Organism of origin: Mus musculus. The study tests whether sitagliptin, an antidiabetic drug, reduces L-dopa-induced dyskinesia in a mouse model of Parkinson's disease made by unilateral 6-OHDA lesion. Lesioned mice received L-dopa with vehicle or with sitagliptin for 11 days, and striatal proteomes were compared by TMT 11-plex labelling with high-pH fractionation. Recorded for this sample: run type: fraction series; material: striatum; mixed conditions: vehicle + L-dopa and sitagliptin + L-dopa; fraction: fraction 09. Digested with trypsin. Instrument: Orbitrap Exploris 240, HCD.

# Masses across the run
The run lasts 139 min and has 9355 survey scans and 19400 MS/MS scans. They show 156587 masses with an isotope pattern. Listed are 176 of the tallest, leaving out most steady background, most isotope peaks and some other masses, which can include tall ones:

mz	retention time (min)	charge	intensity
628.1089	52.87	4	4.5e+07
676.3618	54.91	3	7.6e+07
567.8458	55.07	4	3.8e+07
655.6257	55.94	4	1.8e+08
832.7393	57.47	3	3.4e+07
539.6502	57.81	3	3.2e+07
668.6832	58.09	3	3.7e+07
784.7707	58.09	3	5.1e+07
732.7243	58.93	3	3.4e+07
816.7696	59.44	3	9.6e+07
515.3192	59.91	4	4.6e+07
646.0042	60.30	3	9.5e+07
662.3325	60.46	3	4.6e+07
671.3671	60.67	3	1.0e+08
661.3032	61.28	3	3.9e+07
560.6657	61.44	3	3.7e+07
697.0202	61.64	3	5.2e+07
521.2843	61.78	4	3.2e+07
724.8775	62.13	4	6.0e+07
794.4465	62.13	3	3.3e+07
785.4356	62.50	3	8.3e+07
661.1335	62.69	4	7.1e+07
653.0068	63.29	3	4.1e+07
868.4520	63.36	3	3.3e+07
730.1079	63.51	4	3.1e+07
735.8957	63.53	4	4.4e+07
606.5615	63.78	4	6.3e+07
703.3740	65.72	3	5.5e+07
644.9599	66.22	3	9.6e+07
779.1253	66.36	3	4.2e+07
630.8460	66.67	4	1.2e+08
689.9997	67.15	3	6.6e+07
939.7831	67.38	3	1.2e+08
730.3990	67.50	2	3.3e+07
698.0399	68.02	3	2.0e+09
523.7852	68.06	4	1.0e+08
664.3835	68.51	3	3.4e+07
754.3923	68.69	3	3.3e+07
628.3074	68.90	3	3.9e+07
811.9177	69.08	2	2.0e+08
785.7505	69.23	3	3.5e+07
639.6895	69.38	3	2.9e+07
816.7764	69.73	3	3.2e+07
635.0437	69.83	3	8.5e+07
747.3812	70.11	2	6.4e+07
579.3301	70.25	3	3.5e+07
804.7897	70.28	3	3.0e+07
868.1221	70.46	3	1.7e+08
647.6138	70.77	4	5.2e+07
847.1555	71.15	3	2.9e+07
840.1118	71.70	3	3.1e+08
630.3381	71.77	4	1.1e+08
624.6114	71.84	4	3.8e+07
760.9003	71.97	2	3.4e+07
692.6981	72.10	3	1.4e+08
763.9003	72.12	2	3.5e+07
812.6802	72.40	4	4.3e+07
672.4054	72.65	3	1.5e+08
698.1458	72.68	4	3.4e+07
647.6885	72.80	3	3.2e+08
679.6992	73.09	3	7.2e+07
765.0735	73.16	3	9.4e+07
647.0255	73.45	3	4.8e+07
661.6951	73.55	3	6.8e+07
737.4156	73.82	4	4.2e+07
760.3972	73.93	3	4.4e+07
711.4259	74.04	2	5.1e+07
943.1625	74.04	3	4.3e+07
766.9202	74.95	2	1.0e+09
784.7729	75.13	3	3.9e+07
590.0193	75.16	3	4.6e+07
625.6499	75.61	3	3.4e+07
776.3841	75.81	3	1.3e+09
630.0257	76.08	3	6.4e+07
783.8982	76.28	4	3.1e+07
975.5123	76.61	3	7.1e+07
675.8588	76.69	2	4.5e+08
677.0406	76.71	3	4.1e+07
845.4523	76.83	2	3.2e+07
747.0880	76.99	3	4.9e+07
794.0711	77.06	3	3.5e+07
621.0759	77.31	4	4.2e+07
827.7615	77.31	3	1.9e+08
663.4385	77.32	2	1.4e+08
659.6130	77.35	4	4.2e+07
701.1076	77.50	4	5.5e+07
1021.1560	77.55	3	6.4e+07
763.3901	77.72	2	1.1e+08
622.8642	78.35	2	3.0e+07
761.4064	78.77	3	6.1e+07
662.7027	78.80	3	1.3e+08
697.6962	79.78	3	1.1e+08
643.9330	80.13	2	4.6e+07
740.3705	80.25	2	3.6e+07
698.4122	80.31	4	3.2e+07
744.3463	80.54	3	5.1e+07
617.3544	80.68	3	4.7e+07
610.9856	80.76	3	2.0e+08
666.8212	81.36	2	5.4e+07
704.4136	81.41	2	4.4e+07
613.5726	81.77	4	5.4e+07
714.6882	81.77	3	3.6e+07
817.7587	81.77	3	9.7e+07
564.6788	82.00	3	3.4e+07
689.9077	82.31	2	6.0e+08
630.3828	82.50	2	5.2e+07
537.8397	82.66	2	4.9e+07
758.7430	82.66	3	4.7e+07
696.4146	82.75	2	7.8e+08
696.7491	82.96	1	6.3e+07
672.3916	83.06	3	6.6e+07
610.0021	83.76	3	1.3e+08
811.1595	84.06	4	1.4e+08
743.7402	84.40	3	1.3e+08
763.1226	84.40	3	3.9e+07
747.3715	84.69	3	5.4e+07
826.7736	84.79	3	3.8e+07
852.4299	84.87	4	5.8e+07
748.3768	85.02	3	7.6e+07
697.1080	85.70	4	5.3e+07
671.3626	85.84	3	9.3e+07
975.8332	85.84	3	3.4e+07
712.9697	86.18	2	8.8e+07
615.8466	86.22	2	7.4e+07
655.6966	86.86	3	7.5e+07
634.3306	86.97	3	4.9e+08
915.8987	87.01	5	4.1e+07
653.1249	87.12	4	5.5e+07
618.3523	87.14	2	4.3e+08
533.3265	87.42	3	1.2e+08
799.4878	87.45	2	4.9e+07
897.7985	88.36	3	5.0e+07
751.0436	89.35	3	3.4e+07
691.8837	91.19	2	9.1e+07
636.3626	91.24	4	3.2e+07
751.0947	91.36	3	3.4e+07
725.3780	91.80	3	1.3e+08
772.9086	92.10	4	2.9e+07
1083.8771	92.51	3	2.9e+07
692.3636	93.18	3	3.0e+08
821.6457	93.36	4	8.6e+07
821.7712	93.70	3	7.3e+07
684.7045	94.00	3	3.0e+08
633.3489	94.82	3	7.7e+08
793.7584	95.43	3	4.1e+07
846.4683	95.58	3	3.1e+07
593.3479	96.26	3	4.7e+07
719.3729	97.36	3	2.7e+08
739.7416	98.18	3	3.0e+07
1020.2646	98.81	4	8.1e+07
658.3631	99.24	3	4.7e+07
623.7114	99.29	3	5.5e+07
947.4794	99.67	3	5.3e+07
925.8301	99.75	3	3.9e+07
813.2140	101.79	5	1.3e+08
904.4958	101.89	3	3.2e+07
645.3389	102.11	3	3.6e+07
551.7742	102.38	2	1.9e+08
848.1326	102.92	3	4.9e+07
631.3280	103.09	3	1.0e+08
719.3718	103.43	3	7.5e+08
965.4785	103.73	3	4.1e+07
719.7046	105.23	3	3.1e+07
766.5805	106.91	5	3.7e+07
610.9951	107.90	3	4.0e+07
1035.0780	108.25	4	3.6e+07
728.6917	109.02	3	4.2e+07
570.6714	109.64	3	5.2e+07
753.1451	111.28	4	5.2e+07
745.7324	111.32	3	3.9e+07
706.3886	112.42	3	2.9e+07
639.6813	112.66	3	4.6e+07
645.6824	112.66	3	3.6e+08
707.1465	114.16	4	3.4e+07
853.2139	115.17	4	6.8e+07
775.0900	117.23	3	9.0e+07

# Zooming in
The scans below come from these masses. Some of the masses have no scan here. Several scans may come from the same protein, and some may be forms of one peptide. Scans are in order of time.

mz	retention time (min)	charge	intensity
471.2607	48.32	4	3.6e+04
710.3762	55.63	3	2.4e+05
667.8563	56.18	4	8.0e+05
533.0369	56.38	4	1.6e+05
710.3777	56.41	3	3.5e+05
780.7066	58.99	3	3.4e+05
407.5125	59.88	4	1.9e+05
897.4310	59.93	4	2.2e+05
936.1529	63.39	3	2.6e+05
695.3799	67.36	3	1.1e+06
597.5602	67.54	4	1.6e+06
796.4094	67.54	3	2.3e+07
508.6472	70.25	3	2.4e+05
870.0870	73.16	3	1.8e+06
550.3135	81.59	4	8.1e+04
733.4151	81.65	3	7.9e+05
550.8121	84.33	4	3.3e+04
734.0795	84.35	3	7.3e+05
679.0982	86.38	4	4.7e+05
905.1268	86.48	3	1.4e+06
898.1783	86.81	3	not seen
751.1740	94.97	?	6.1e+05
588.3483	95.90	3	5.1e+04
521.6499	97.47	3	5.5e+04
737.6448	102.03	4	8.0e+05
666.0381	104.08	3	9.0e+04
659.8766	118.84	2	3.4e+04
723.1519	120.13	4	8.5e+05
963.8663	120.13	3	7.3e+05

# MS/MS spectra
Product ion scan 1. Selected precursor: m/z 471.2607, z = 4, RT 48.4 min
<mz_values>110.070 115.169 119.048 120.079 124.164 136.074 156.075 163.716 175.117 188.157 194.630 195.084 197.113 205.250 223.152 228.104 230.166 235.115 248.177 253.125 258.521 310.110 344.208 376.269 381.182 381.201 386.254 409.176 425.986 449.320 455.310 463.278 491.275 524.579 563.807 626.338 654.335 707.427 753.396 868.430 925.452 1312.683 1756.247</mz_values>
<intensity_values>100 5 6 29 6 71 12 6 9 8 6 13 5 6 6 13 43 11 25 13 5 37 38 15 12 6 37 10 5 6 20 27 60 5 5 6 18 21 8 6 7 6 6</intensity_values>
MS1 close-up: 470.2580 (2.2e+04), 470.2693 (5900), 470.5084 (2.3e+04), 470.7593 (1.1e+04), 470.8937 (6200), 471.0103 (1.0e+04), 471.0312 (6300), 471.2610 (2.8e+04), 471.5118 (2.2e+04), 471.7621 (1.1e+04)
ID: (tmt)-NFYVDGHIPK(tmt)PH
Confidence in the match: almost certain, 99%
Protein: Ferredoxin-2, mitochondrial (Fdx2, Q9CPW2)
Fragment annotation: 110.070 (H immonium), 120.079 (F immonium), 136.074 (Y immonium), 156.075 (y(1)), 195.084 (int GH), 230.166 (whole tag), 235.115 (y(2)-H2O), 253.125 (y(2)), 310.110 (int DGH), 344.208 (b(1)), 409.176 (int VDGH), 455.310 (int PK(tmt)), 463.278 (a(2)), 491.275 (b(2)), 626.338 (a(3)), 654.335 (b(3)), 707.427 (y(4)), 753.396 (b(4)), 868.430 (b(5)), 925.452 (b(6))

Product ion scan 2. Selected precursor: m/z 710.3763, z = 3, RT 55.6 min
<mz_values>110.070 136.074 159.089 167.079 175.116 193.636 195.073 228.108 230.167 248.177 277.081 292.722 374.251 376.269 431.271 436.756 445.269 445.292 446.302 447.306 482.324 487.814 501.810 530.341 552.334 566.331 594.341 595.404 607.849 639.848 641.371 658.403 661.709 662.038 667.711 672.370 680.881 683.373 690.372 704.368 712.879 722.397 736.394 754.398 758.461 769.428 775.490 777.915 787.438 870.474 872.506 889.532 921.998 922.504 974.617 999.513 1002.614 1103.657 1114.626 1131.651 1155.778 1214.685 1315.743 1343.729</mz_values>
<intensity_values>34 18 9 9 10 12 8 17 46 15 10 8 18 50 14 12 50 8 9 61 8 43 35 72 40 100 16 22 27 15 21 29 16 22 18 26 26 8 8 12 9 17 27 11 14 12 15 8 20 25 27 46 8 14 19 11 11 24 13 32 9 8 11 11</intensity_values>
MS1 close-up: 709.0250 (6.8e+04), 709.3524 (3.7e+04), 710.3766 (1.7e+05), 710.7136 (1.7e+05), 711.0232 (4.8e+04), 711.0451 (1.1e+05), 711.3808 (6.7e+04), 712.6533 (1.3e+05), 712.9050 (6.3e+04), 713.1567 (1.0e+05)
ID: (tmt)-RLLYNLEM(ox)EQM(ox)AK(tmt)
Confidence in the match: almost certain, 99%
Protein: Brefeldin A-inhibited guanine nucleotide-exchange protein 1 (Arfgef1, G3X9K3)
Fragment annotation: 136.074 (Y immonium), 193.636 (b(1)²⁺), 230.167 (whole tag), 277.081 (int EM(ox)), 376.269 (y(1)), 436.756 (b(5)-NH3²⁺), 445.269 (b(5)²⁺), 447.306 (y(2)), 482.324 (b(2)-NH3), 501.810 (b(6)²⁺), 530.341 (y(3)-CH4SO), 566.331 (b(7)²⁺), 594.341 (y(3)), 595.404 (b(3)-NH3), 639.848 (b(8)²⁺), 704.368 (b(9)²⁺), 722.397 (y(4)), 758.461 (b(4)-NH3), 775.490 (b(4)), 787.438 (y(5)-CH4SO), 872.506 (b(5)-NH3), 889.532 (b(5)), 974.617 (a(6)), 1002.614 (b(6)), 1103.657 (a(7)), 1114.626 (b(7)-NH3), 1131.651 (b(7)), 1214.685 (b(8)-CH4SO), 1343.729 (b(9)-CH4SO)

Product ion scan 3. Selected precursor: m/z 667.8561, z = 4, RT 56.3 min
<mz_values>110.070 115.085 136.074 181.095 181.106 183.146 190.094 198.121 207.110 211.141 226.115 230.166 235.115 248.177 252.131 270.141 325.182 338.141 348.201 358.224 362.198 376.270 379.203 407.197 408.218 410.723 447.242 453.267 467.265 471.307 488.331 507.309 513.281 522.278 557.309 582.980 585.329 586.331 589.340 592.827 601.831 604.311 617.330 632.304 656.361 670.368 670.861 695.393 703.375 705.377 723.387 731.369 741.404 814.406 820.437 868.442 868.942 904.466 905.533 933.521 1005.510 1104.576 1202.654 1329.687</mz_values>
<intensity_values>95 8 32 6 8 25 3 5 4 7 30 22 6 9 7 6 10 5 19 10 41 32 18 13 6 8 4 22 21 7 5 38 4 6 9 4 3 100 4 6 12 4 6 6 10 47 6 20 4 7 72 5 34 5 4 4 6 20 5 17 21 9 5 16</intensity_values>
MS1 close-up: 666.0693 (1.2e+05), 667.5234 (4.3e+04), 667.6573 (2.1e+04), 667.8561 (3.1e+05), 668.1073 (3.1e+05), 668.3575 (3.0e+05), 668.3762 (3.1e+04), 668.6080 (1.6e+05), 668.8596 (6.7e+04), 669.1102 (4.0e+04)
ID: (tmt)-QLDHPLPTAHPQVTYAYMK(tmt)
Confidence in the match: almost certain, 99%
Protein: Serine/threonine-protein kinase mTOR (Mtor, Q9JLN9)
Fragment annotation: 110.070 (H immonium), 136.074 (Y immonium), 183.146 (int PL-CO), 198.121 (int PQ-CO), 211.141 (int PL), 226.115 (int PQ), 230.166 (whole tag), 235.115 (int HP), 252.131 (int PTA-H2O), 270.141 (int PTA), 325.182 (int PQV), 348.201 (int HPL), 358.224 (b(1)), 362.198 (b(4)²⁺), 376.270 (y(1)), 407.197 (int PTAH), 410.723 (b(5)²⁺), 447.242 (b(10)³⁺), 467.265 (b(6)²⁺), 471.307 (b(2)), 507.309 (y(2)), 522.278 (b(12)³⁺), 557.309 (b(8)-H2O²⁺), 586.331 (b(3)), 592.827 (b(9)-H2O²⁺), 601.831 (b(9)²⁺), 617.330 (int PLPTAH), 632.304 (int PTAHPQ), 670.368 (y(3)), 695.393 (a(4)), 705.377 (b(4)-H2O), 723.387 (b(4)), 741.404 (y(4)), 820.437 (b(5)), 868.442 (y(13)²⁺), 868.942 (y(13)²⁺ 13C), 904.466 (y(5)), 905.533 (a(6)), 933.521 (b(6)), 1005.510 (y(6)), 1104.576 (y(7)), 1202.654 (b(9)), 1329.687 (y(9))

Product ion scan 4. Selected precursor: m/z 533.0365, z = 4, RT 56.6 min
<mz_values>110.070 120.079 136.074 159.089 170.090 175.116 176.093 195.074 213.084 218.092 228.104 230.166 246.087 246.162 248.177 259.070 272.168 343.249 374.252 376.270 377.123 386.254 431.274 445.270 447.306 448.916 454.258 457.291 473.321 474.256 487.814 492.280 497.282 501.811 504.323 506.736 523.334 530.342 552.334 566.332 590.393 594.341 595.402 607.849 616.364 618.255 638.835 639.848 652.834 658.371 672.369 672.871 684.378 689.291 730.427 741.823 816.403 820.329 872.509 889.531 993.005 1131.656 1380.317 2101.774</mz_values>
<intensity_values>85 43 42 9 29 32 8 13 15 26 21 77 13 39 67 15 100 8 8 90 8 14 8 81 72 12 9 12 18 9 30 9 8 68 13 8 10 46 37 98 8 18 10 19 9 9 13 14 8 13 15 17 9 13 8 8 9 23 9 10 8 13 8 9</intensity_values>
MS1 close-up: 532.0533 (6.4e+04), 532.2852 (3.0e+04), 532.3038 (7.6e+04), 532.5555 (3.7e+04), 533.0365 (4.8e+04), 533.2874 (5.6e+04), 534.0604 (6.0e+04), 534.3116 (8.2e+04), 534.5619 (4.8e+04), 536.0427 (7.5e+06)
Same neutral mass as scan 2, in a different charge state. Shared peaks include scan 2's b(5)²⁺, b(6)²⁺, b(7), b(7)²⁺, b(8)²⁺, y(1), y(2) and y(3).
ID: (tmt)-RLLYNLEM(ox)EQM(ox)AK(tmt)
Confidence in the match: almost certain, 99%
Protein: Brefeldin A-inhibited guanine nucleotide-exchange protein 1 (Arfgef1, G3X9K3)
Fragment annotation: 136.074 (Y immonium), 230.166 (whole tag), 376.270 (y(1)), 445.270 (b(5)²⁺), 447.306 (y(2)), 501.811 (b(6)²⁺), 530.342 (y(3)-CH4SO), 566.332 (b(7)²⁺), 594.341 (y(3)), 595.402 (b(3)-NH3), 639.848 (b(8)²⁺), 872.509 (b(5)-NH3), 889.531 (b(5)), 1131.656 (b(7))

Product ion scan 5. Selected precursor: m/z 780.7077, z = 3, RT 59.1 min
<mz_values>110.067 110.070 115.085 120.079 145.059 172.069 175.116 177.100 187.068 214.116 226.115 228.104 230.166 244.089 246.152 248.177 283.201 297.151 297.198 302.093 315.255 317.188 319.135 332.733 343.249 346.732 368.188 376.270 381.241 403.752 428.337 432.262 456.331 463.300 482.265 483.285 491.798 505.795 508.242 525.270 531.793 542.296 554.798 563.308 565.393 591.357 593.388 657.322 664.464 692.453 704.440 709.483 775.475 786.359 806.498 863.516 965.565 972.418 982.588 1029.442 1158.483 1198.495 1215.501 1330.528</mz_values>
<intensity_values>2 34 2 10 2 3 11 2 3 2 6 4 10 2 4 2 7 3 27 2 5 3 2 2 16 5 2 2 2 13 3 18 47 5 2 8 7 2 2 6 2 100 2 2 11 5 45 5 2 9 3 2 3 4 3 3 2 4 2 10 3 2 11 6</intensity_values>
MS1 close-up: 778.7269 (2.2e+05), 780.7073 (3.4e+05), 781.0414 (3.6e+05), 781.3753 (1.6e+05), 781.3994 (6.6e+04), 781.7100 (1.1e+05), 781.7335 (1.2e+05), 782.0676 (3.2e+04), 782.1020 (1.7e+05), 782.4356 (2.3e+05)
ID: (tmt)-ILHVNGFN(deam)GEGGEEDPQAAR
Confidence in the match: almost certain, 99%
Protein: Guanine nucleotide-binding protein G(s) subunit alpha isoforms XLas (Gnas, Q6R0H7)
Fragment annotation: 110.070 (H immonium), 120.079 (F immonium), 172.069 (int NG), 175.116 (y(1)), 187.068 (int GE), 214.116 (int VN), 226.115 (int PQ), 230.166 (whole tag), 244.089 (int GEG), 246.152 (y(2)), 297.151 (int PQA), 297.198 (b(3)²⁺), 302.093 (int N(deam)GE), 315.255 (a(1)), 317.188 (y(3)), 319.135 (int NGF), 343.249 (b(1)), 346.732 (b(4)²⁺), 368.188 (int PQAA), 403.752 (b(5)²⁺), 428.337 (a(2)), 432.262 (b(6)²⁺), 456.331 (b(2)), 505.795 (b(7)²⁺), 525.270 (y(5)-NH3), 542.296 (y(5)), 554.798 (b(8)-NH3²⁺), 563.308 (b(8)²⁺), 565.393 (a(3)), 593.388 (b(3)), 657.322 (y(6)), 664.464 (a(4)), 692.453 (b(4)), 786.359 (y(7)), 806.498 (b(5)), 863.516 (b(6)), 972.418 (y(9)), 1029.442 (y(10)), 1158.483 (y(11)), 1215.501 (y(12)), 1330.528 (y(13))

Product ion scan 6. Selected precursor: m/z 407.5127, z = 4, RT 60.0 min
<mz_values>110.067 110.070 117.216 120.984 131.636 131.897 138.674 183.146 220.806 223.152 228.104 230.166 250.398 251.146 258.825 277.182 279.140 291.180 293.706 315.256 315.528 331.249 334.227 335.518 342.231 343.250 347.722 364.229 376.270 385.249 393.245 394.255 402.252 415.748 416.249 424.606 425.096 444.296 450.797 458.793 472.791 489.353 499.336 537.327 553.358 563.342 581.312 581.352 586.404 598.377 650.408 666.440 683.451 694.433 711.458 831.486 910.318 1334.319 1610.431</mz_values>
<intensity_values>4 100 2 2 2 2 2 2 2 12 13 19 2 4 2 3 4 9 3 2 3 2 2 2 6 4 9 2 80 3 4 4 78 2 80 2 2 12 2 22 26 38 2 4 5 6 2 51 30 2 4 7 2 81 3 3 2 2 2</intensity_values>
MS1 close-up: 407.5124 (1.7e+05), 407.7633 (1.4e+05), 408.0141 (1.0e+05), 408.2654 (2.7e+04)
ID: (tmt)-LTHLHLPPLK(tmt)
Confidence in the match: almost certain, 99%
Protein: Voltage-dependent calcium channel beta subunit-associated regulatory protein (Cbarp, Q66L44)
Fragment annotation: 110.070 (H immonium), 223.152 (int HL-CO), 230.166 (whole tag), 251.146 (int HL), 291.180 (b(3)²⁺), 293.706 (y(3)²⁺), 315.256 (a(1)), 315.528 (b(6)³⁺), 342.231 (y(4)²⁺), 343.250 (b(1)), 347.722 (b(4)²⁺), 364.229 (int LHL), 376.270 (y(1)), 416.249 (b(5)²⁺), 444.296 (b(2)), 472.791 (b(6)²⁺), 489.353 (y(2)), 553.358 (a(3)), 563.342 (b(3)-H2O), 581.352 (b(3)), 586.404 (y(3)), 666.440 (a(4)), 683.451 (y(4)), 694.433 (b(4)), 831.486 (b(5))

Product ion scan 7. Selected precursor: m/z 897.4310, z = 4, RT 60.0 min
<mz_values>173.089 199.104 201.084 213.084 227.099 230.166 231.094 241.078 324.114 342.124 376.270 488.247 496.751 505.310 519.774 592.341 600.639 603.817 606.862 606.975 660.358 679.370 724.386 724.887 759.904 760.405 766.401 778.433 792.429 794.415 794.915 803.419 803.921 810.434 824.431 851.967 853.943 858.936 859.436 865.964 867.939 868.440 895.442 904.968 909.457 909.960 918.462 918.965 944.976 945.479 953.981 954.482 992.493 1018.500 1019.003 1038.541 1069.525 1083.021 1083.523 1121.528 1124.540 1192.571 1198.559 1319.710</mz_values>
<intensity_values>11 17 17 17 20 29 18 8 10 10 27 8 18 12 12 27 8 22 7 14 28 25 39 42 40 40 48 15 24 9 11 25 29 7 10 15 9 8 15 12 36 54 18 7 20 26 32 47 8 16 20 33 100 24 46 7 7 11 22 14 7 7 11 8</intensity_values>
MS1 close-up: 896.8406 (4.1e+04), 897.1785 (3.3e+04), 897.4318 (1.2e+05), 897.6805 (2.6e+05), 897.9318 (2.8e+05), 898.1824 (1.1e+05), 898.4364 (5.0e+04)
ID: (tmt)-SFTRGPYPALQASETAEETEAEPESSSEK(tmt)
Confidence in the match: almost certain, 99%
Protein: Triacylglycerol hydrolase DDHD2 (Ddhd2, Q80Y98)
Fragment annotation: 173.089 (int TA), 199.104 (int EP-CO), 201.084 (int AE), 213.084 (int ET-H2O), 227.099 (int EP), 230.166 (whole tag), 231.094 (int ET), 376.270 (y(1)), 496.751 (y(7)²⁺), 505.310 (y(2)), 519.774 (b(7)²⁺), 592.341 (y(3)), 603.817 (b(9)²⁺), 660.358 (b(10)²⁺), 679.370 (y(4)), 724.386 (b(11)²⁺), 724.887 (b(11)²⁺ 13C), 759.904 (b(12)²⁺), 760.405 (b(12)²⁺ 13C), 766.401 (y(5)), 778.433 (b(5)), 794.415 (b(13)-H2O²⁺), 794.915 (b(13)-H2O²⁺ 13C), 803.419 (b(13)²⁺), 803.921 (b(13)²⁺ 13C), 858.936 (b(14)-H2O²⁺), 859.436 (b(14)-H2O²⁺ 13C), 867.939 (b(14)²⁺), 868.440 (b(14)²⁺ 13C), 895.442 (y(6)), 909.457 (b(15)-H2O²⁺), 909.960 (b(15)-H2O²⁺ 13C), 918.462 (b(15)²⁺), 918.965 (b(15)²⁺ 13C), 944.976 (b(16)-H2O²⁺), 945.479 (b(16)-H2O²⁺ 13C), 953.981 (b(16)²⁺), 954.482 (b(16)²⁺ 13C), 992.493 (y(7)), 1018.500 (b(17)²⁺), 1019.003 (b(17)²⁺ 13C), 1038.541 (b(7)), 1083.021 (b(18)²⁺), 1083.523 (b(18)²⁺ 13C), 1121.528 (y(8)), 1124.540 (b(19)-H2O²⁺), 1192.571 (y(9)), 1319.710 (b(10))

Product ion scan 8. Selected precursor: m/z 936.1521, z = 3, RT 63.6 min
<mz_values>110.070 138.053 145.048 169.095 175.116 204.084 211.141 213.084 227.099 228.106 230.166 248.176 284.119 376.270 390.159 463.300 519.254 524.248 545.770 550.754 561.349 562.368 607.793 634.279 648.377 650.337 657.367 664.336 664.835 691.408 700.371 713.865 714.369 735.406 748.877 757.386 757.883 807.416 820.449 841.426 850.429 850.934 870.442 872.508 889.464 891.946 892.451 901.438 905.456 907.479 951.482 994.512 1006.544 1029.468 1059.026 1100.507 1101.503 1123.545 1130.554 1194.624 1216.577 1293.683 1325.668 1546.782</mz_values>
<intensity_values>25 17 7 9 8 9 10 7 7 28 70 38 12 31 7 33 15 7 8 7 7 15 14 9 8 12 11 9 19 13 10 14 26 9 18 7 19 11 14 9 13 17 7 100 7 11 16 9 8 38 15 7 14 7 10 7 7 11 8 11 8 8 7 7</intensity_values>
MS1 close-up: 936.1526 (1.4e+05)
ID: (tmt)-SSDN(deam)RQQAPLVSVSTVSEEVSK(tmt)
Confidence in the match: almost certain, 98%
Protein: Brefeldin A-inhibited guanine nucleotide-exchange protein 1 (Arfgef1, G3X9K3)
Fragment annotation: 230.166 (whole tag), 376.270 (y(1)), 463.300 (y(2)), 519.254 (b(3)), 550.754 (b(8)-NH3²⁺), 562.368 (y(3)), 607.793 (b(9)²⁺), 634.279 (b(4)), 664.336 (b(10)²⁺), 691.408 (y(4)), 713.865 (b(11)²⁺), 748.877 (b(12)-NH3²⁺), 757.386 (b(12)²⁺), 820.449 (y(5)), 841.426 (b(14)-H2O²⁺), 850.429 (b(14)²⁺), 850.934 (b(14)²⁺ 13C), 889.464 (y(6)-H2O), 891.946 (b(15)-H2O²⁺), 892.451 (b(15)-H2O²⁺ 13C), 907.479 (y(6)), 1006.544 (y(7)), 1029.468 (b(7)-NH3), 1100.507 (b(8)-NH3), 1101.503 (b(8)-NH3 13C), 1194.624 (y(9)), 1293.683 (y(10))

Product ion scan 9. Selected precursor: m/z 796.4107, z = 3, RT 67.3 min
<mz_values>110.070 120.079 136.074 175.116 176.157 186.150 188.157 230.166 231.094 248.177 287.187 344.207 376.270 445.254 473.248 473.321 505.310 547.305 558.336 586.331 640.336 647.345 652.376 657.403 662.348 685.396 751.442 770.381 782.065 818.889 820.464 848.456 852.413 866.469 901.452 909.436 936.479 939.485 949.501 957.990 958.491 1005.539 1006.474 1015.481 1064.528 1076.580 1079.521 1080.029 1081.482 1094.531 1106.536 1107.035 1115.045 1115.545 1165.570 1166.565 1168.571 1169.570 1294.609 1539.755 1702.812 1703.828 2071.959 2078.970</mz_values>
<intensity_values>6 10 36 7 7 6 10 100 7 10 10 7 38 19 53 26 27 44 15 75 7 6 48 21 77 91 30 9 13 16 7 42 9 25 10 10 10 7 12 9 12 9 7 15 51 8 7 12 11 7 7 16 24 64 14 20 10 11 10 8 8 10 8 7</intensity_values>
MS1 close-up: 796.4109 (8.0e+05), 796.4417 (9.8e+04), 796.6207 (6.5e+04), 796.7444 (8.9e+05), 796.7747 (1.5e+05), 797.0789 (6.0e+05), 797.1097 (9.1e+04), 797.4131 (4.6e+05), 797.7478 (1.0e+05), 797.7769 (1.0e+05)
ID: (tmt)-GGELVYTDTEARDVFEK(tmt)
Confidence in the match: almost certain, 99%
Protein: Plectin (Plec, Q9QXS1)
Fragment annotation: 120.079 (F immonium), 136.074 (Y immonium), 230.166 (whole tag), 231.094 (int TE), 287.187 (b(1)), 344.207 (b(2)), 376.270 (y(1)), 445.254 (a(3)), 473.248 (b(3)), 505.310 (y(2)), 547.305 (y(7)²⁺), 558.336 (a(4)), 586.331 (b(4)), 652.376 (y(3)), 657.403 (a(5)), 662.348 (y(9)²⁺), 685.396 (b(5)), 751.442 (y(4)), 770.381 (y(11)²⁺), 818.889 (b(13)²⁺), 820.464 (a(6)), 848.456 (b(6)), 866.469 (y(5)), 901.452 (y(13)²⁺), 949.501 (b(7)), 957.990 (y(14)²⁺), 958.491 (y(14)²⁺ 13C), 1005.539 (y(6)-NH3), 1006.474 (b(16)²⁺), 1064.528 (b(8)), 1076.580 (y(7)-NH3), 1165.570 (b(9)), 1166.565 (b(9) 13C), 1294.609 (b(10)), 1539.755 (y(11)), 1702.812 (y(12)), 1703.828 (y(12) 13C)

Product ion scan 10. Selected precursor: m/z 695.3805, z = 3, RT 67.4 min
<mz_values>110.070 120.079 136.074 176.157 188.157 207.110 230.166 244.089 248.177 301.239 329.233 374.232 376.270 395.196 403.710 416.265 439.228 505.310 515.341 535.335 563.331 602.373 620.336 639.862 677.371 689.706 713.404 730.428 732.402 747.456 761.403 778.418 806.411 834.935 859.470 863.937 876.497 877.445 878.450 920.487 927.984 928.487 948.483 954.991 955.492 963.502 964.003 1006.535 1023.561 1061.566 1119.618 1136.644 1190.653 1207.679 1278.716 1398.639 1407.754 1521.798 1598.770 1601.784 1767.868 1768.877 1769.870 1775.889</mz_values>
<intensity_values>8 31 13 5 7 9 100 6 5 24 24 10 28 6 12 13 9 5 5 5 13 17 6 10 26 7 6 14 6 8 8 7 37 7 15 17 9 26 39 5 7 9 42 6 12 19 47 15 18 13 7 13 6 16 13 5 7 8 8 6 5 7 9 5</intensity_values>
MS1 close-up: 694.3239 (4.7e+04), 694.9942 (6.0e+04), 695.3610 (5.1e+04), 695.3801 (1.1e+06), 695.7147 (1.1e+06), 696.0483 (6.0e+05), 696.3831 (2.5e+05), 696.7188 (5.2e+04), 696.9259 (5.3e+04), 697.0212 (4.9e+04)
ID: (tmt)-VSFNEAALFEQSRK(tmt)
Confidence in the match: almost certain, 99%
Protein: Voltage-dependent calcium channel beta subunit-associated regulatory protein (Cbarp, Q66L44)
Fragment annotation: 120.079 (F immonium), 230.166 (whole tag), 244.089 (int NE), 301.239 (a(1)), 329.233 (b(1)), 374.232 (y(4)²⁺), 376.270 (y(1)), 416.265 (b(2)), 515.341 (y(2)-NH3), 535.335 (a(3)), 563.331 (b(3)), 602.373 (y(3)-NH3), 639.862 (y(9)²⁺), 677.371 (b(4)), 689.706 (parent-NH3³⁺), 730.428 (y(4)-NH3), 747.456 (y(4)), 761.403 (y(11)²⁺), 778.418 (a(5)), 806.411 (b(5)), 834.935 (y(12)²⁺), 859.470 (y(5)-NH3), 876.497 (y(5)), 877.445 (b(6)), 878.450 (y(13)²⁺), 920.487 (a(7)), 948.483 (b(7)), 1006.535 (y(6)-NH3), 1023.561 (y(6)), 1061.566 (b(8)), 1119.618 (y(7)-NH3), 1136.644 (y(7)), 1190.653 (y(8)-NH3), 1207.679 (y(8)), 1278.716 (y(9)), 1407.754 (y(10)), 1521.798 (y(11))

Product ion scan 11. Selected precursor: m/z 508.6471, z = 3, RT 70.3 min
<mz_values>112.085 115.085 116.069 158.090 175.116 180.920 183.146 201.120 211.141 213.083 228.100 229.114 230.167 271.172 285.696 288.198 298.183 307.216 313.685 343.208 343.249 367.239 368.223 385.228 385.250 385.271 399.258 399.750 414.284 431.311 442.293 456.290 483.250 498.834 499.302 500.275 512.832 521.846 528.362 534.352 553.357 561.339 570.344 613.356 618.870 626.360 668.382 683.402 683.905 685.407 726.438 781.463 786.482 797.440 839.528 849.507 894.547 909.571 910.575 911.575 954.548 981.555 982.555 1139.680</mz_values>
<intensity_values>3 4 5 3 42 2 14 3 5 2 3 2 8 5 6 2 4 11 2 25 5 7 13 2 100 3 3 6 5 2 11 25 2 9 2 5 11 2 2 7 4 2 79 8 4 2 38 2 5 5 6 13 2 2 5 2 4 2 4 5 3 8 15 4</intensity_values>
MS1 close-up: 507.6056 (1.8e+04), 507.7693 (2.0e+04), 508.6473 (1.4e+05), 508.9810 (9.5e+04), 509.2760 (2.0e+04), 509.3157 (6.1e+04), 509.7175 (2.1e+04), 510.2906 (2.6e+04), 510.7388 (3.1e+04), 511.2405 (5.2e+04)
ID: (tmt)-LARDILIDPIR
Confidence in the match: almost certain, 99%
Protein: ATP-dependent RNA helicase DDX42 (Ddx42, Q810A7)
Fragment annotation: 112.085 (R-NH3 immonium), 158.090 (y(1)-NH3), 175.116 (y(1)), 183.146 (int PI-CO), 201.120 (int DI-CO), 211.141 (int PI), 213.083 (int DP), 229.114 (int DI), 230.167 (whole tag), 271.172 (y(2)-NH3), 285.696 (b(3)²⁺), 288.198 (y(2)), 343.208 (b(4)²⁺), 343.249 (b(1)), 367.239 (y(3)-H2O), 368.223 (y(3)-NH3), 385.250 (y(3)), 399.750 (b(5)²⁺), 414.284 (b(2)), 456.290 (b(6)²⁺), 483.250 (y(4)-NH3), 500.275 (y(4)), 512.832 (b(7)²⁺), 553.357 (b(3)-NH3), 561.339 (b(8)-H2O²⁺), 570.344 (b(8)²⁺), 613.356 (y(5)), 618.870 (b(9)²⁺), 668.382 (b(4)-NH3), 685.407 (b(4)), 726.438 (y(6)), 781.463 (b(5)-NH3), 839.528 (y(7)), 894.547 (b(6)-NH3), 911.575 (b(6)), 954.548 (y(8)), 1139.680 (b(8))

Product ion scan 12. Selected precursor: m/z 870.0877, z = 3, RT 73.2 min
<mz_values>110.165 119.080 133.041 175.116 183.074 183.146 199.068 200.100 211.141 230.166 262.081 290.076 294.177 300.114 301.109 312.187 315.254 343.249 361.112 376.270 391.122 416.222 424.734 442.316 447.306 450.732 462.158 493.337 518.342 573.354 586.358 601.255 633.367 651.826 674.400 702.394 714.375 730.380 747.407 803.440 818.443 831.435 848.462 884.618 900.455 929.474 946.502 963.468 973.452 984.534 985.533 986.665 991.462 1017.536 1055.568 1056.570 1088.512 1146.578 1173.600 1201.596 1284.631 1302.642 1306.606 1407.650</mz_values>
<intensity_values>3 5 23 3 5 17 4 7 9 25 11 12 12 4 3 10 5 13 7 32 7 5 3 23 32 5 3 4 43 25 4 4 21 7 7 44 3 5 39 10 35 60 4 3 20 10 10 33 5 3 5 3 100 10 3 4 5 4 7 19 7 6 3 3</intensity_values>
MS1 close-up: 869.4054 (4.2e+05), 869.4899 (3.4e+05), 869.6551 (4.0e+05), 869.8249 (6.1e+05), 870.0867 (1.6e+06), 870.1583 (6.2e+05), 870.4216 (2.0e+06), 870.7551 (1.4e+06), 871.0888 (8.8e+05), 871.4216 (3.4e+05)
ID: (tmt)-LVMEEC(cam)PLTC(cam)EAQANDAAK(tmt)
Confidence in the match: almost certain, 99%
Protein: Raftlin-2 (Rftn2, Q8CHX7)
Fragment annotation: 133.041 (C(cam) immonium), 183.146 (int PL-CO), 200.100 (int AQ), 211.141 (int PL), 230.166 (whole tag), 262.081 (int TC(cam)), 290.076 (int EC(cam)), 294.177 (int PLT-H2O), 301.109 (int AND), 312.187 (int PLT), 315.254 (a(1)), 343.249 (b(1)), 361.112 (int C(cam)EA), 376.270 (y(1)), 391.122 (int TC(cam)E), 442.316 (b(2)), 447.306 (y(2)), 462.158 (int TC(cam)EA), 518.342 (y(3)), 573.354 (b(3)), 601.255 (int PLTC(cam)E), 633.367 (y(4)), 674.400 (a(4)), 702.394 (b(4)), 730.380 (y(5)-NH3), 747.407 (y(5)), 803.440 (a(5)), 818.443 (y(6)), 831.435 (b(5)), 929.474 (y(7)-NH3), 946.502 (y(7)), 963.468 (a(6)), 973.452 (b(6)-H2O), 991.462 (b(6)), 1017.536 (y(8)), 1088.512 (b(7)), 1146.578 (y(9)), 1173.600 (a(8)), 1201.596 (b(8)), 1284.631 (b(9)-H2O), 1302.642 (b(9)), 1306.606 (y(10)), 1407.650 (y(11))

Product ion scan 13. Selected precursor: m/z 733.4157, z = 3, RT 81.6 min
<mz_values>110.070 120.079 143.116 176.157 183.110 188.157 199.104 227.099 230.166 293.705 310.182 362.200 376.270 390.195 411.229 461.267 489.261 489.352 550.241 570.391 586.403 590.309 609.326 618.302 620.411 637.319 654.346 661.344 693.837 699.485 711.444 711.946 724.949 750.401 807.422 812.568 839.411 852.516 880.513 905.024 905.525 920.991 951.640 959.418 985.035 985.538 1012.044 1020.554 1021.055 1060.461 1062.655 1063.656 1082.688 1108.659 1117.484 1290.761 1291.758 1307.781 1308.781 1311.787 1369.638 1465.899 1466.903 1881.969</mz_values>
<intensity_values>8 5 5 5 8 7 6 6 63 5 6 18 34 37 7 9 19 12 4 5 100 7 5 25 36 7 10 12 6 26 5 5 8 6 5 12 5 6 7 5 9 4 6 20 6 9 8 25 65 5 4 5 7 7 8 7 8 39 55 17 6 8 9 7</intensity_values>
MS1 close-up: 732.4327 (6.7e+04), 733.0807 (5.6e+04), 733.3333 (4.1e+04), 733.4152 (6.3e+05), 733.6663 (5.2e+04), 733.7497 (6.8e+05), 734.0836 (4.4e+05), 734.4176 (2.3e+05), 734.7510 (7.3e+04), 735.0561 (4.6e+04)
ID: (tmt)-C(cam)VEDPETGLRLLPLK(tmt)
Confidence in the match: almost certain, 99%
Protein: Plectin (Plec, Q9QXS1)
Fragment annotation: 199.104 (int PE-CO), 227.099 (int PE), 230.166 (whole tag), 293.705 (y(3)²⁺), 362.200 (a(1)), 376.270 (y(1)), 390.195 (b(1)), 461.267 (a(2)), 489.261 (b(2)), 489.352 (y(2)), 586.403 (y(3)), 590.309 (a(3)), 618.302 (b(3)), 620.411 (y(9)²⁺), 654.346 (int PETGLR), 693.837 (b(10)²⁺), 699.485 (y(4)), 724.949 (y(11)-NH3²⁺), 812.568 (y(5)), 905.024 (y(14)²⁺), 905.525 (y(14)²⁺ 13C), 951.640 (y(6)-NH3), 959.418 (b(6)), 1060.461 (b(7)), 1117.484 (b(8)), 1369.638 (b(10)-NH3), 1465.899 (y(11)), 1466.903 (y(11) 13C)

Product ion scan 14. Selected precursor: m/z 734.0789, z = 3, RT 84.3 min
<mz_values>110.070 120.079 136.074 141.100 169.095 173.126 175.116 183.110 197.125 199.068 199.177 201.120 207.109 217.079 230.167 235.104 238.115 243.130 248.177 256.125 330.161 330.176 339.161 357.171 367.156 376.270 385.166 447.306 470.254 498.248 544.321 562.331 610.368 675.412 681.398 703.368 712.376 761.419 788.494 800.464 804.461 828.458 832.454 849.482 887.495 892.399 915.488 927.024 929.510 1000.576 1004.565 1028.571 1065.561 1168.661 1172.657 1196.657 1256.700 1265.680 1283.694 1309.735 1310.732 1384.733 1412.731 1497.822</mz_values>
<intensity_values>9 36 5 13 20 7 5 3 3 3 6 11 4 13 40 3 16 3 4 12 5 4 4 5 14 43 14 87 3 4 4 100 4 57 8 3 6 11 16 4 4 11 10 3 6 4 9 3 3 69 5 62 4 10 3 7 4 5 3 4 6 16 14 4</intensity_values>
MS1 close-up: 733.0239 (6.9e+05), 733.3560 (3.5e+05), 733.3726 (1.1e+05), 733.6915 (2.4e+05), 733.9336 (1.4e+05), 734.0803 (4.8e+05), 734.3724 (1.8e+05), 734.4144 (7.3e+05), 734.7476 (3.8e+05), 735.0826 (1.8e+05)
ID: LSFSGLRAPVPASELLDAK(tmt)
Confidence in the match: almost certain, 99%
Protein: Plectin (Plec, Q9QXS1)
Fragment annotation: 120.079 (F immonium), 141.100 (int AP-CO), 169.095 (int AP), 173.126 (a(2)), 183.110 (b(2)-H2O), 197.125 (int PV), 199.068 (int SE-H2O), 201.120 (b(2)), 207.109 (int SF-CO), 217.079 (int SE), 230.167 (whole tag), 235.104 (int SF), 238.115 (int PAS-H2O), 243.130 (int EL), 256.125 (int PAS), 330.161 (int SEL), 330.176 (b(3)-H2O), 376.270 (y(1)), 385.166 (int PASE), 447.306 (y(2)), 498.248 (int PASEL), 544.321 (y(3)-H2O), 562.331 (y(3)), 675.412 (y(4)), 761.419 (b(7)), 788.494 (y(5)), 804.461 (a(8)), 832.454 (b(8)), 927.024 (y(16)²⁺), 929.510 (b(9)), 1000.576 (a(10)), 1004.565 (y(7)), 1028.571 (b(10)), 1168.661 (a(12)), 1172.657 (y(9)), 1196.657 (b(12)), 1265.680 (b(13)-H2O), 1283.694 (b(13)), 1384.733 (a(14)), 1412.731 (b(14))

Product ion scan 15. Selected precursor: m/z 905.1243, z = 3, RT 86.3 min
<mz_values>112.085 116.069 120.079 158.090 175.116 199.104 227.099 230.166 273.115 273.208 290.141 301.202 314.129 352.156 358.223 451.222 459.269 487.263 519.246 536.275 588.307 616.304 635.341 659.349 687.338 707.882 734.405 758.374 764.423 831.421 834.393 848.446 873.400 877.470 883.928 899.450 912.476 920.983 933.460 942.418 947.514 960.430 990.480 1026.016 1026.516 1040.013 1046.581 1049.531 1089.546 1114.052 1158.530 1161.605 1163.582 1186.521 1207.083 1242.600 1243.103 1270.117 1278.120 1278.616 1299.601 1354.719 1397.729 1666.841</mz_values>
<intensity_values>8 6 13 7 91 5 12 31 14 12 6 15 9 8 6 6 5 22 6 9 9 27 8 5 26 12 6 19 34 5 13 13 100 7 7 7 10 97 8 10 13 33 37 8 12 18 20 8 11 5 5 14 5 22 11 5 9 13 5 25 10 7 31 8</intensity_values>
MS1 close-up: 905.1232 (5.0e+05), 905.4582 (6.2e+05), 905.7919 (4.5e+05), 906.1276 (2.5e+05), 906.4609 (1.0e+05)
ID: (tmt)-AGEEAADSPELPRDVVNVVFVDR
Confidence in the match: almost certain, 99%
Protein: Ferredoxin-2, mitochondrial (Fdx2, Q9CPW2)
Fragment annotation: 112.085 (R-NH3 immonium), 120.079 (F immonium), 158.090 (y(1)-NH3), 175.116 (y(1)), 199.104 (int PE-CO), 227.099 (int PE), 230.166 (whole tag), 273.115 (y(2)-NH3), 273.208 (a(1)), 290.141 (y(2)), 301.202 (b(1)), 314.129 (int SPE), 358.223 (b(2)), 459.269 (a(3)), 487.263 (b(3)), 519.246 (y(4)-NH3), 536.275 (y(4)), 588.307 (a(4)), 616.304 (b(4)), 635.341 (y(5)), 659.349 (a(5)), 687.338 (b(5)), 707.882 (y(12)²⁺), 734.405 (y(6)), 758.374 (b(6)), 764.423 (y(13)²⁺), 831.421 (y(7)-NH3), 834.393 (b(14)²⁺), 848.446 (y(7)), 873.400 (b(7)), 877.470 (y(15)²⁺), 883.928 (b(15)²⁺), 899.450 (parent-NH3³⁺), 912.476 (y(16)-NH3²⁺), 920.983 (y(16)²⁺), 933.460 (b(16)²⁺), 942.418 (b(8)-H2O), 947.514 (y(8)), 960.430 (b(8)), 990.480 (b(17)²⁺), 1040.013 (b(18)²⁺), 1046.581 (y(9)), 1049.531 (y(19)²⁺), 1089.546 (b(19)²⁺), 1114.052 (y(20)²⁺), 1158.530 (a(10)), 1161.605 (y(10)), 1186.521 (b(10)), 1207.083 (y(22)²⁺), 1270.117 (b(22)²⁺), 1299.601 (b(11)), 1397.729 (y(12)-NH3)

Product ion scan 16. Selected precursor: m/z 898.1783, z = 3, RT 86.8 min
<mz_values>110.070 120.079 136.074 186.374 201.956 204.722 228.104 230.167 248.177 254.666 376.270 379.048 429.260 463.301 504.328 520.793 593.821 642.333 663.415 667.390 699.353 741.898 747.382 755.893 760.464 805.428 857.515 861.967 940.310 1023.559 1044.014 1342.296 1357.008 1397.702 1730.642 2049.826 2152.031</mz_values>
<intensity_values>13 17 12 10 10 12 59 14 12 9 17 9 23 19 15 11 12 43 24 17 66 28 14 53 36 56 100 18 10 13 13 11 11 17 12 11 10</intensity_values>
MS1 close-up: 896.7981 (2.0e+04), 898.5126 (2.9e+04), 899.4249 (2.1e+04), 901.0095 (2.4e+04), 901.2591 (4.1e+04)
ID: (tmt)-SLRPEVEQN(deam)NLVLIPPSLSK(tmt)
Confidence in the match: highly likely, 85%
Next best: (tmt)-SLRPEVEQ(deam)NNLVLIPPSLSK(tmt) (less likely, 10%)
Too few site-determining ions to place the modification firmly.
Protein: Insulin-like growth factor 1 receptor (Igf1r, Q60751)
Fragment annotation, taking the likeliest candidate: 230.167 (whole tag), 376.270 (y(1)), 429.260 (y(6)²⁺), 463.301 (y(2)), 520.793 (b(7)²⁺), 642.333 (b(9)²⁺), 663.415 (y(4)), 699.353 (b(10)²⁺), 747.382 (b(11)-NH3²⁺), 755.893 (b(11)²⁺), 760.464 (y(5)), 805.428 (b(12)²⁺), 857.515 (y(6)), 861.967 (b(13)²⁺), 1023.559 (b(7)-NH3), 1397.702 (b(10))

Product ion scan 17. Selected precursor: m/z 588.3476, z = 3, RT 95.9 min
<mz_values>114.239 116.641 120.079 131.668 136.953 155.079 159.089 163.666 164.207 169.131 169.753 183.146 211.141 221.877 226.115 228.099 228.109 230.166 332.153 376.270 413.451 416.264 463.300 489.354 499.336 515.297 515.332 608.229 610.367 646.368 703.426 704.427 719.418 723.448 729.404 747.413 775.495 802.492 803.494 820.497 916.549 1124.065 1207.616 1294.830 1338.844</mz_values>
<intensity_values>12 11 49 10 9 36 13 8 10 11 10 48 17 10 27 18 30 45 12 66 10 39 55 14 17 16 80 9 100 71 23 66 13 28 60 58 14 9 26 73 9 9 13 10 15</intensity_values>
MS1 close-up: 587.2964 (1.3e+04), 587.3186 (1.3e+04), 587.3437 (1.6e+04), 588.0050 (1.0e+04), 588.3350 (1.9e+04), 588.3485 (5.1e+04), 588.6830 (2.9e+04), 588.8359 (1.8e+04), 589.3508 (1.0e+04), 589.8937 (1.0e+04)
ID: (tmt)-SVVMTPVPLFSK(tmt)
Confidence in the match: almost certain, 99%
Protein: Cyclin-G-associated kinase (Gak, Q99KY4)
Fragment annotation: 120.079 (F immonium), 183.146 (int PL-CO), 211.141 (int PL), 230.166 (whole tag), 376.270 (y(1)), 416.264 (b(2)), 463.300 (y(2)), 515.332 (b(3)), 610.367 (y(3)), 646.368 (b(4)), 719.418 (a(5)), 723.448 (y(4)), 729.404 (b(5)-H2O), 747.413 (b(5)), 802.492 (y(5)-H2O), 820.497 (y(5))

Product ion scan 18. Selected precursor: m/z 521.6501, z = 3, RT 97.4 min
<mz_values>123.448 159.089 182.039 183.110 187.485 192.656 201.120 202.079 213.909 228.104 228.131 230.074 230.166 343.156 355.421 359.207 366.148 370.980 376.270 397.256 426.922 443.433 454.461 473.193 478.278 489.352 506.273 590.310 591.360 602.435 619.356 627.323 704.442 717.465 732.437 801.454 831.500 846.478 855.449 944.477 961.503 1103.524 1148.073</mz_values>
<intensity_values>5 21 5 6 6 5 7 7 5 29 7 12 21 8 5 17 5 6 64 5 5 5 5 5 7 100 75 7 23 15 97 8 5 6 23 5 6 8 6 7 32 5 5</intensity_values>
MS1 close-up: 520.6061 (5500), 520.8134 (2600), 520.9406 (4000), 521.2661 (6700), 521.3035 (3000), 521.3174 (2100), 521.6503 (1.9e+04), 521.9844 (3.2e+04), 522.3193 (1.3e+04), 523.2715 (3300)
ID: (tmt)-EFIINDILK(tmt)
Confidence in the match: almost certain, 99%
Protein: Vacuolar protein sorting 13D (Vps13d, B1ART2)
Fragment annotation: 202.079 (int ND-CO), 228.131 (int IN), 230.074 (int ND), 230.166 (whole tag), 343.156 (int IND), 359.207 (b(1)), 376.270 (y(1)), 478.278 (a(2)), 489.352 (y(2)), 506.273 (b(2)), 591.360 (a(3)), 602.435 (y(3)), 619.356 (b(3)), 704.442 (a(4)), 717.465 (y(4)), 732.437 (b(4)), 831.500 (y(5)), 846.478 (b(5)), 944.477 (b(6)-NH3), 961.503 (b(6))

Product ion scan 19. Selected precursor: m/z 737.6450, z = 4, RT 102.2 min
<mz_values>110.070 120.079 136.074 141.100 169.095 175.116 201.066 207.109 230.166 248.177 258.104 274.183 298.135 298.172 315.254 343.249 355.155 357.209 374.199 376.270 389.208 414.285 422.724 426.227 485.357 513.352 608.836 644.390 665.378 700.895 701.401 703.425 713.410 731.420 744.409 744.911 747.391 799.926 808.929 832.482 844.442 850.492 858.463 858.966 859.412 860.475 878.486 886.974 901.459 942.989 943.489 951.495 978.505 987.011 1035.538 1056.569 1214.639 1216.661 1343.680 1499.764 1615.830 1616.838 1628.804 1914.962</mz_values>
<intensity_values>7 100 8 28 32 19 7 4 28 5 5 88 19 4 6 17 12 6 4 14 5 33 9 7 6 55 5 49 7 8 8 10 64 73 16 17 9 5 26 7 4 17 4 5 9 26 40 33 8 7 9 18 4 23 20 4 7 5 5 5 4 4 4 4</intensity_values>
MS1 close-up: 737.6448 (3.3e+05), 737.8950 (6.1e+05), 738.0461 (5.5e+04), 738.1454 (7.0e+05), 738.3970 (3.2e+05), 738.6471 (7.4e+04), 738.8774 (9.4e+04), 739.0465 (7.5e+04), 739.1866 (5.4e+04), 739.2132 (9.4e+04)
ID: (tmt)-IAVMSFPAEGVESAIK(tmt)NNIEDVR
Confidence in the match: almost certain, 99%
Protein: Cyclin-G-associated kinase (Gak, Q99KY4)
Fragment annotation: 120.079 (F immonium), 141.100 (int PA-CO), 169.095 (int PA), 175.116 (y(1)), 230.166 (whole tag), 258.104 (int AEG), 274.183 (y(2)), 298.135 (int PAE), 315.254 (a(1)), 343.249 (b(1)), 355.155 (int PAEG), 389.208 (y(3)), 414.285 (b(2)), 485.357 (a(3)), 513.352 (b(3)), 608.836 (y(8)²⁺), 644.390 (b(4)), 665.378 (y(9)²⁺), 700.895 (y(10)²⁺), 701.401 (y(10)²⁺ 13C), 703.425 (a(5)), 713.410 (b(5)-H2O), 731.420 (b(5)), 744.409 (y(11)²⁺), 744.911 (y(11)²⁺ 13C), 799.926 (y(12)-H2O²⁺), 808.929 (y(12)²⁺), 850.492 (a(6)), 858.463 (y(13)²⁺), 858.966 (y(13)²⁺ 13C), 859.412 (y(7)), 860.475 (b(6)-H2O), 878.486 (b(6)), 886.974 (y(14)²⁺), 942.989 (y(15)-NH3²⁺), 943.489 (y(15)-NH3²⁺ 13C), 951.495 (y(15)²⁺), 978.505 (y(16)-NH3²⁺), 987.011 (y(16)²⁺), 1035.538 (y(17)²⁺), 1216.661 (y(8))

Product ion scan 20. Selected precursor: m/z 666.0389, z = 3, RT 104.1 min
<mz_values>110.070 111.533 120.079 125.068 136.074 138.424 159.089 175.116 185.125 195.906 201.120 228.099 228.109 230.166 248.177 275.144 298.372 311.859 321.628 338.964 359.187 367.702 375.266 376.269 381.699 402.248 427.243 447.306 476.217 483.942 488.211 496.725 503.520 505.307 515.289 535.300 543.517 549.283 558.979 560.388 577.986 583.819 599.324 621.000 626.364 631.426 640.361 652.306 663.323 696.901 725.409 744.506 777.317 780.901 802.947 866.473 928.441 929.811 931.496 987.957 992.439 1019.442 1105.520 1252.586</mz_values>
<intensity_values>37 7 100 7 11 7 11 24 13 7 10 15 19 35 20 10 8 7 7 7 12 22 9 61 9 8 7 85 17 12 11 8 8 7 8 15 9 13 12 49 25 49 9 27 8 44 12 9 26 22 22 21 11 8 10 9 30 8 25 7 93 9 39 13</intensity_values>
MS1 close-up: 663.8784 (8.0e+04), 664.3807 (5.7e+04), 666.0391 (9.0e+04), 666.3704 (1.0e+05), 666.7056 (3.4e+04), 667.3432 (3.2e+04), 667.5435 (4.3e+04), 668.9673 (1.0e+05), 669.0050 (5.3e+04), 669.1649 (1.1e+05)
ID: (tmt)-TAM(ox)NVN(deam)DLFLAIAK(tmt)
Confidence in the match: almost certain, 98%
Protein: Ras-related protein Rab-5B (Rab5b, P61021)
Fragment annotation: 120.079 (F immonium), 185.125 (int LA), 230.166 (whole tag), 376.269 (y(1)), 402.248 (b(2)), 447.306 (y(2)), 549.283 (b(3)), 560.388 (y(3)), 599.324 (b(4)-CH4SO), 631.426 (y(4)), 663.323 (b(4)), 744.506 (y(5)), 928.441 (b(7)-CH4SO), 992.439 (b(7)), 1105.520 (b(8)), 1252.586 (b(9))

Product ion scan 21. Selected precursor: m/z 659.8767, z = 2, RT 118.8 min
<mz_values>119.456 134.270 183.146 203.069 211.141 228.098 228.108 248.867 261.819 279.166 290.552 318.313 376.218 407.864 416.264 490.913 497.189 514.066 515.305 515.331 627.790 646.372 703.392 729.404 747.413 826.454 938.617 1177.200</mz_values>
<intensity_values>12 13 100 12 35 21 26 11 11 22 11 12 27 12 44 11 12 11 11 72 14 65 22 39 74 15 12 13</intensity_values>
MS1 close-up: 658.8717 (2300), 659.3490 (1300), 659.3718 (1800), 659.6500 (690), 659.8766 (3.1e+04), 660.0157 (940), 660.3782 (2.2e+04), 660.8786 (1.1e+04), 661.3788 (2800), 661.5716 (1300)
Relative to scan 17, the neutral mass is about 444.28 Da lighter. The peaks in common include that scan's b(2), b(3), b(4) and b(5). Shifted by that mass: scan 17's y(4) to 279.166 (y(2) here), y(5) to 376.218 (y(3) here).
ID: (tmt)-SVVMTPVPLF
Confidence in the match: almost certain, 99%
Protein: Cyclin-G-associated kinase (Gak, Q99KY4)
Fragment annotation: 183.146 (int PL-CO), 211.141 (int PL), 279.166 (y(2)), 376.218 (y(3)), 416.264 (b(2)), 515.331 (b(3)), 646.372 (b(4)), 729.404 (b(5)-H2O), 747.413 (b(5)), 826.454 (b(6)-H2O)

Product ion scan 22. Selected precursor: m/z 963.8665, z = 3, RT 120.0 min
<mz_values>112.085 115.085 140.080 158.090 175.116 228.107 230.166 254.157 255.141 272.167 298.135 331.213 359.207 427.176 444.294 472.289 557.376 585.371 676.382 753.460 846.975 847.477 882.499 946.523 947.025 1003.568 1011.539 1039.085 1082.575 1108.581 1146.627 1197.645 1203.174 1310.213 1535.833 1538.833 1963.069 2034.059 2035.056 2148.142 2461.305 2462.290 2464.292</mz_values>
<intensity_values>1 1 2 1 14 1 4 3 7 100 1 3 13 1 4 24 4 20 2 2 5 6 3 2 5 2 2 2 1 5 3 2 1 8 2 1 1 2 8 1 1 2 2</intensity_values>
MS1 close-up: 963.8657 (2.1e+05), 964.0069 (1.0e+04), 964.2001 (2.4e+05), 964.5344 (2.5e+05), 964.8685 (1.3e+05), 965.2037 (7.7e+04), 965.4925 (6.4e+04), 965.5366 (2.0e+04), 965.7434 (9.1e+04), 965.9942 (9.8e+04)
ID: (tmt)-ELIPAEEALRLLDAQLATGGIVDPR
Confidence in the match: almost certain, 99%
Protein: Plectin (Plec, Q9QXS1)
Fragment annotation: 112.085 (R-NH3 immonium), 158.090 (y(1)-NH3), 175.116 (y(1)), 230.166 (whole tag), 254.157 (y(2)-H2O), 255.141 (y(2)-NH3), 272.167 (y(2)), 298.135 (int PAE), 331.213 (a(1)), 359.207 (b(1)), 427.176 (int PAEE), 444.294 (a(2)), 472.289 (b(2)), 557.376 (a(3)), 585.371 (b(3)), 676.382 (b(10)²⁺), 753.460 (b(5)), 846.975 (b(13)²⁺), 847.477 (b(13)²⁺ 13C), 882.499 (b(6)), 946.523 (b(15)²⁺), 947.025 (b(15)²⁺ 13C), 1011.539 (b(7)), 1082.575 (b(8)), 1197.645 (y(12)), 1538.833 (y(15))

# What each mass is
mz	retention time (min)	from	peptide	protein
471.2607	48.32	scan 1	(tmt)-NFYVDGHIPK(tmt)PH	Fdx2
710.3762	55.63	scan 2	(tmt)-RLLYNLEM(ox)EQM(ox)AK(tmt)	Arfgef1
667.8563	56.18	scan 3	(tmt)-QLDHPLPTAHPQVTYAYMK(tmt)	Mtor
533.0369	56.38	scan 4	(tmt)-RLLYNLEM(ox)EQM(ox)AK(tmt)	Arfgef1
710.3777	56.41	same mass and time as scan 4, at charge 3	(tmt)-RLLYNLEM(ox)EQM(ox)AK(tmt)	Arfgef1
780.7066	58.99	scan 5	(tmt)-ILHVNGFN(deam)GEGGEEDPQAAR	Gnas
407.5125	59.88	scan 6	(tmt)-LTHLHLPPLK(tmt)	Cbarp
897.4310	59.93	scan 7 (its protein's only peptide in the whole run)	(tmt)-SFTRGPYPALQASETAEETEAEPESSSEK(tmt)	Ddhd2 (rests on one peptide)
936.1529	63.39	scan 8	(tmt)-SSDN(deam)RQQAPLVSVSTVSEEVSK(tmt)	Arfgef1
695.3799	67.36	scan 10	(tmt)-VSFNEAALFEQSRK(tmt)	Cbarp
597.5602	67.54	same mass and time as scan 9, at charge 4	(tmt)-GGELVYTDTEARDVFEK(tmt)	Plec
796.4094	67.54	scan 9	(tmt)-GGELVYTDTEARDVFEK(tmt)	Plec
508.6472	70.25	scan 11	(tmt)-LARDILIDPIR	Ddx42
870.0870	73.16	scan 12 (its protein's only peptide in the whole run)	(tmt)-LVMEEC(cam)PLTC(cam)EAQANDAAK(tmt)	Rftn2 (rests on one peptide)
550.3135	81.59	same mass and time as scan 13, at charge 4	(tmt)-C(cam)VEDPETGLRLLPLK(tmt)	Plec
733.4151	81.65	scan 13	(tmt)-C(cam)VEDPETGLRLLPLK(tmt)	Plec
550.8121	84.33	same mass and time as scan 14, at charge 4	LSFSGLRAPVPASELLDAK(tmt)	Plec
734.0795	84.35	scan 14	LSFSGLRAPVPASELLDAK(tmt)	Plec
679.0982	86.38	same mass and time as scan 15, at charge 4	(tmt)-AGEEAADSPELPRDVVNVVFVDR	Fdx2
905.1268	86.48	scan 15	(tmt)-AGEEAADSPELPRDVVNVVFVDR	Fdx2
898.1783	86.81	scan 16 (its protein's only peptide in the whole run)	(tmt)-SLRPEVEQN(deam)NLVLIPPSLSK(tmt) (site uncertain)	Igf1r (rests on one peptide)
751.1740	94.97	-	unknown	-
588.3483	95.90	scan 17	(tmt)-SVVMTPVPLFSK(tmt)	Gak
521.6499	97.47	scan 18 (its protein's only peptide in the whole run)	(tmt)-EFIINDILK(tmt)	Vps13d (rests on one peptide)
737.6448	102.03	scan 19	(tmt)-IAVMSFPAEGVESAIK(tmt)NNIEDVR	Gak
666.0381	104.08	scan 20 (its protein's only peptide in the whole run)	(tmt)-TAM(ox)NVN(deam)DLFLAIAK(tmt)	Rab5b (rests on one peptide)
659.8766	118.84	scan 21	(tmt)-SVVMTPVPLF	Gak
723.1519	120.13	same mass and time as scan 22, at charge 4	(tmt)-ELIPAEEALRLLDAQLATGGIVDPR	Plec
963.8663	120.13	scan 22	(tmt)-ELIPAEEALRLLDAQLATGGIVDPR	Plec

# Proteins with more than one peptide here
- Scans 1 and 15: 2 peptides of Ferredoxin-2, mitochondrial (Fdx2, Q9CPW2). These scans cover residues 44-66 and 163-174 of its 174 residues.
- Scans 2, 4 and 8: 2 peptides of Brefeldin A-inhibited guanine nucleotide-exchange protein 1 (Arfgef1, G3X9K3). These scans cover residues 905-917 and 1577-1598 of its 1846 residues.
- Scans 6 and 10: 2 peptides of Voltage-dependent calcium channel beta subunit-associated regulatory protein (Cbarp, Q66L44). These scans cover residues 128-141 and 164-173 of its 698 residues.
- Scans 9, 13, 14 and 22: 4 peptides of Plectin (Plec, Q9QXS1). These scans cover residues 3035-3051, 3447-3465, 3674-3688 and 3933-3957 of its 4691 residues.
- Scans 17, 19 and 21: 3 peptides of Cyclin-G-associated kinase (Gak, Q99KY4). These scans cover residues 415-437 and 577-588 of its 1305 residues.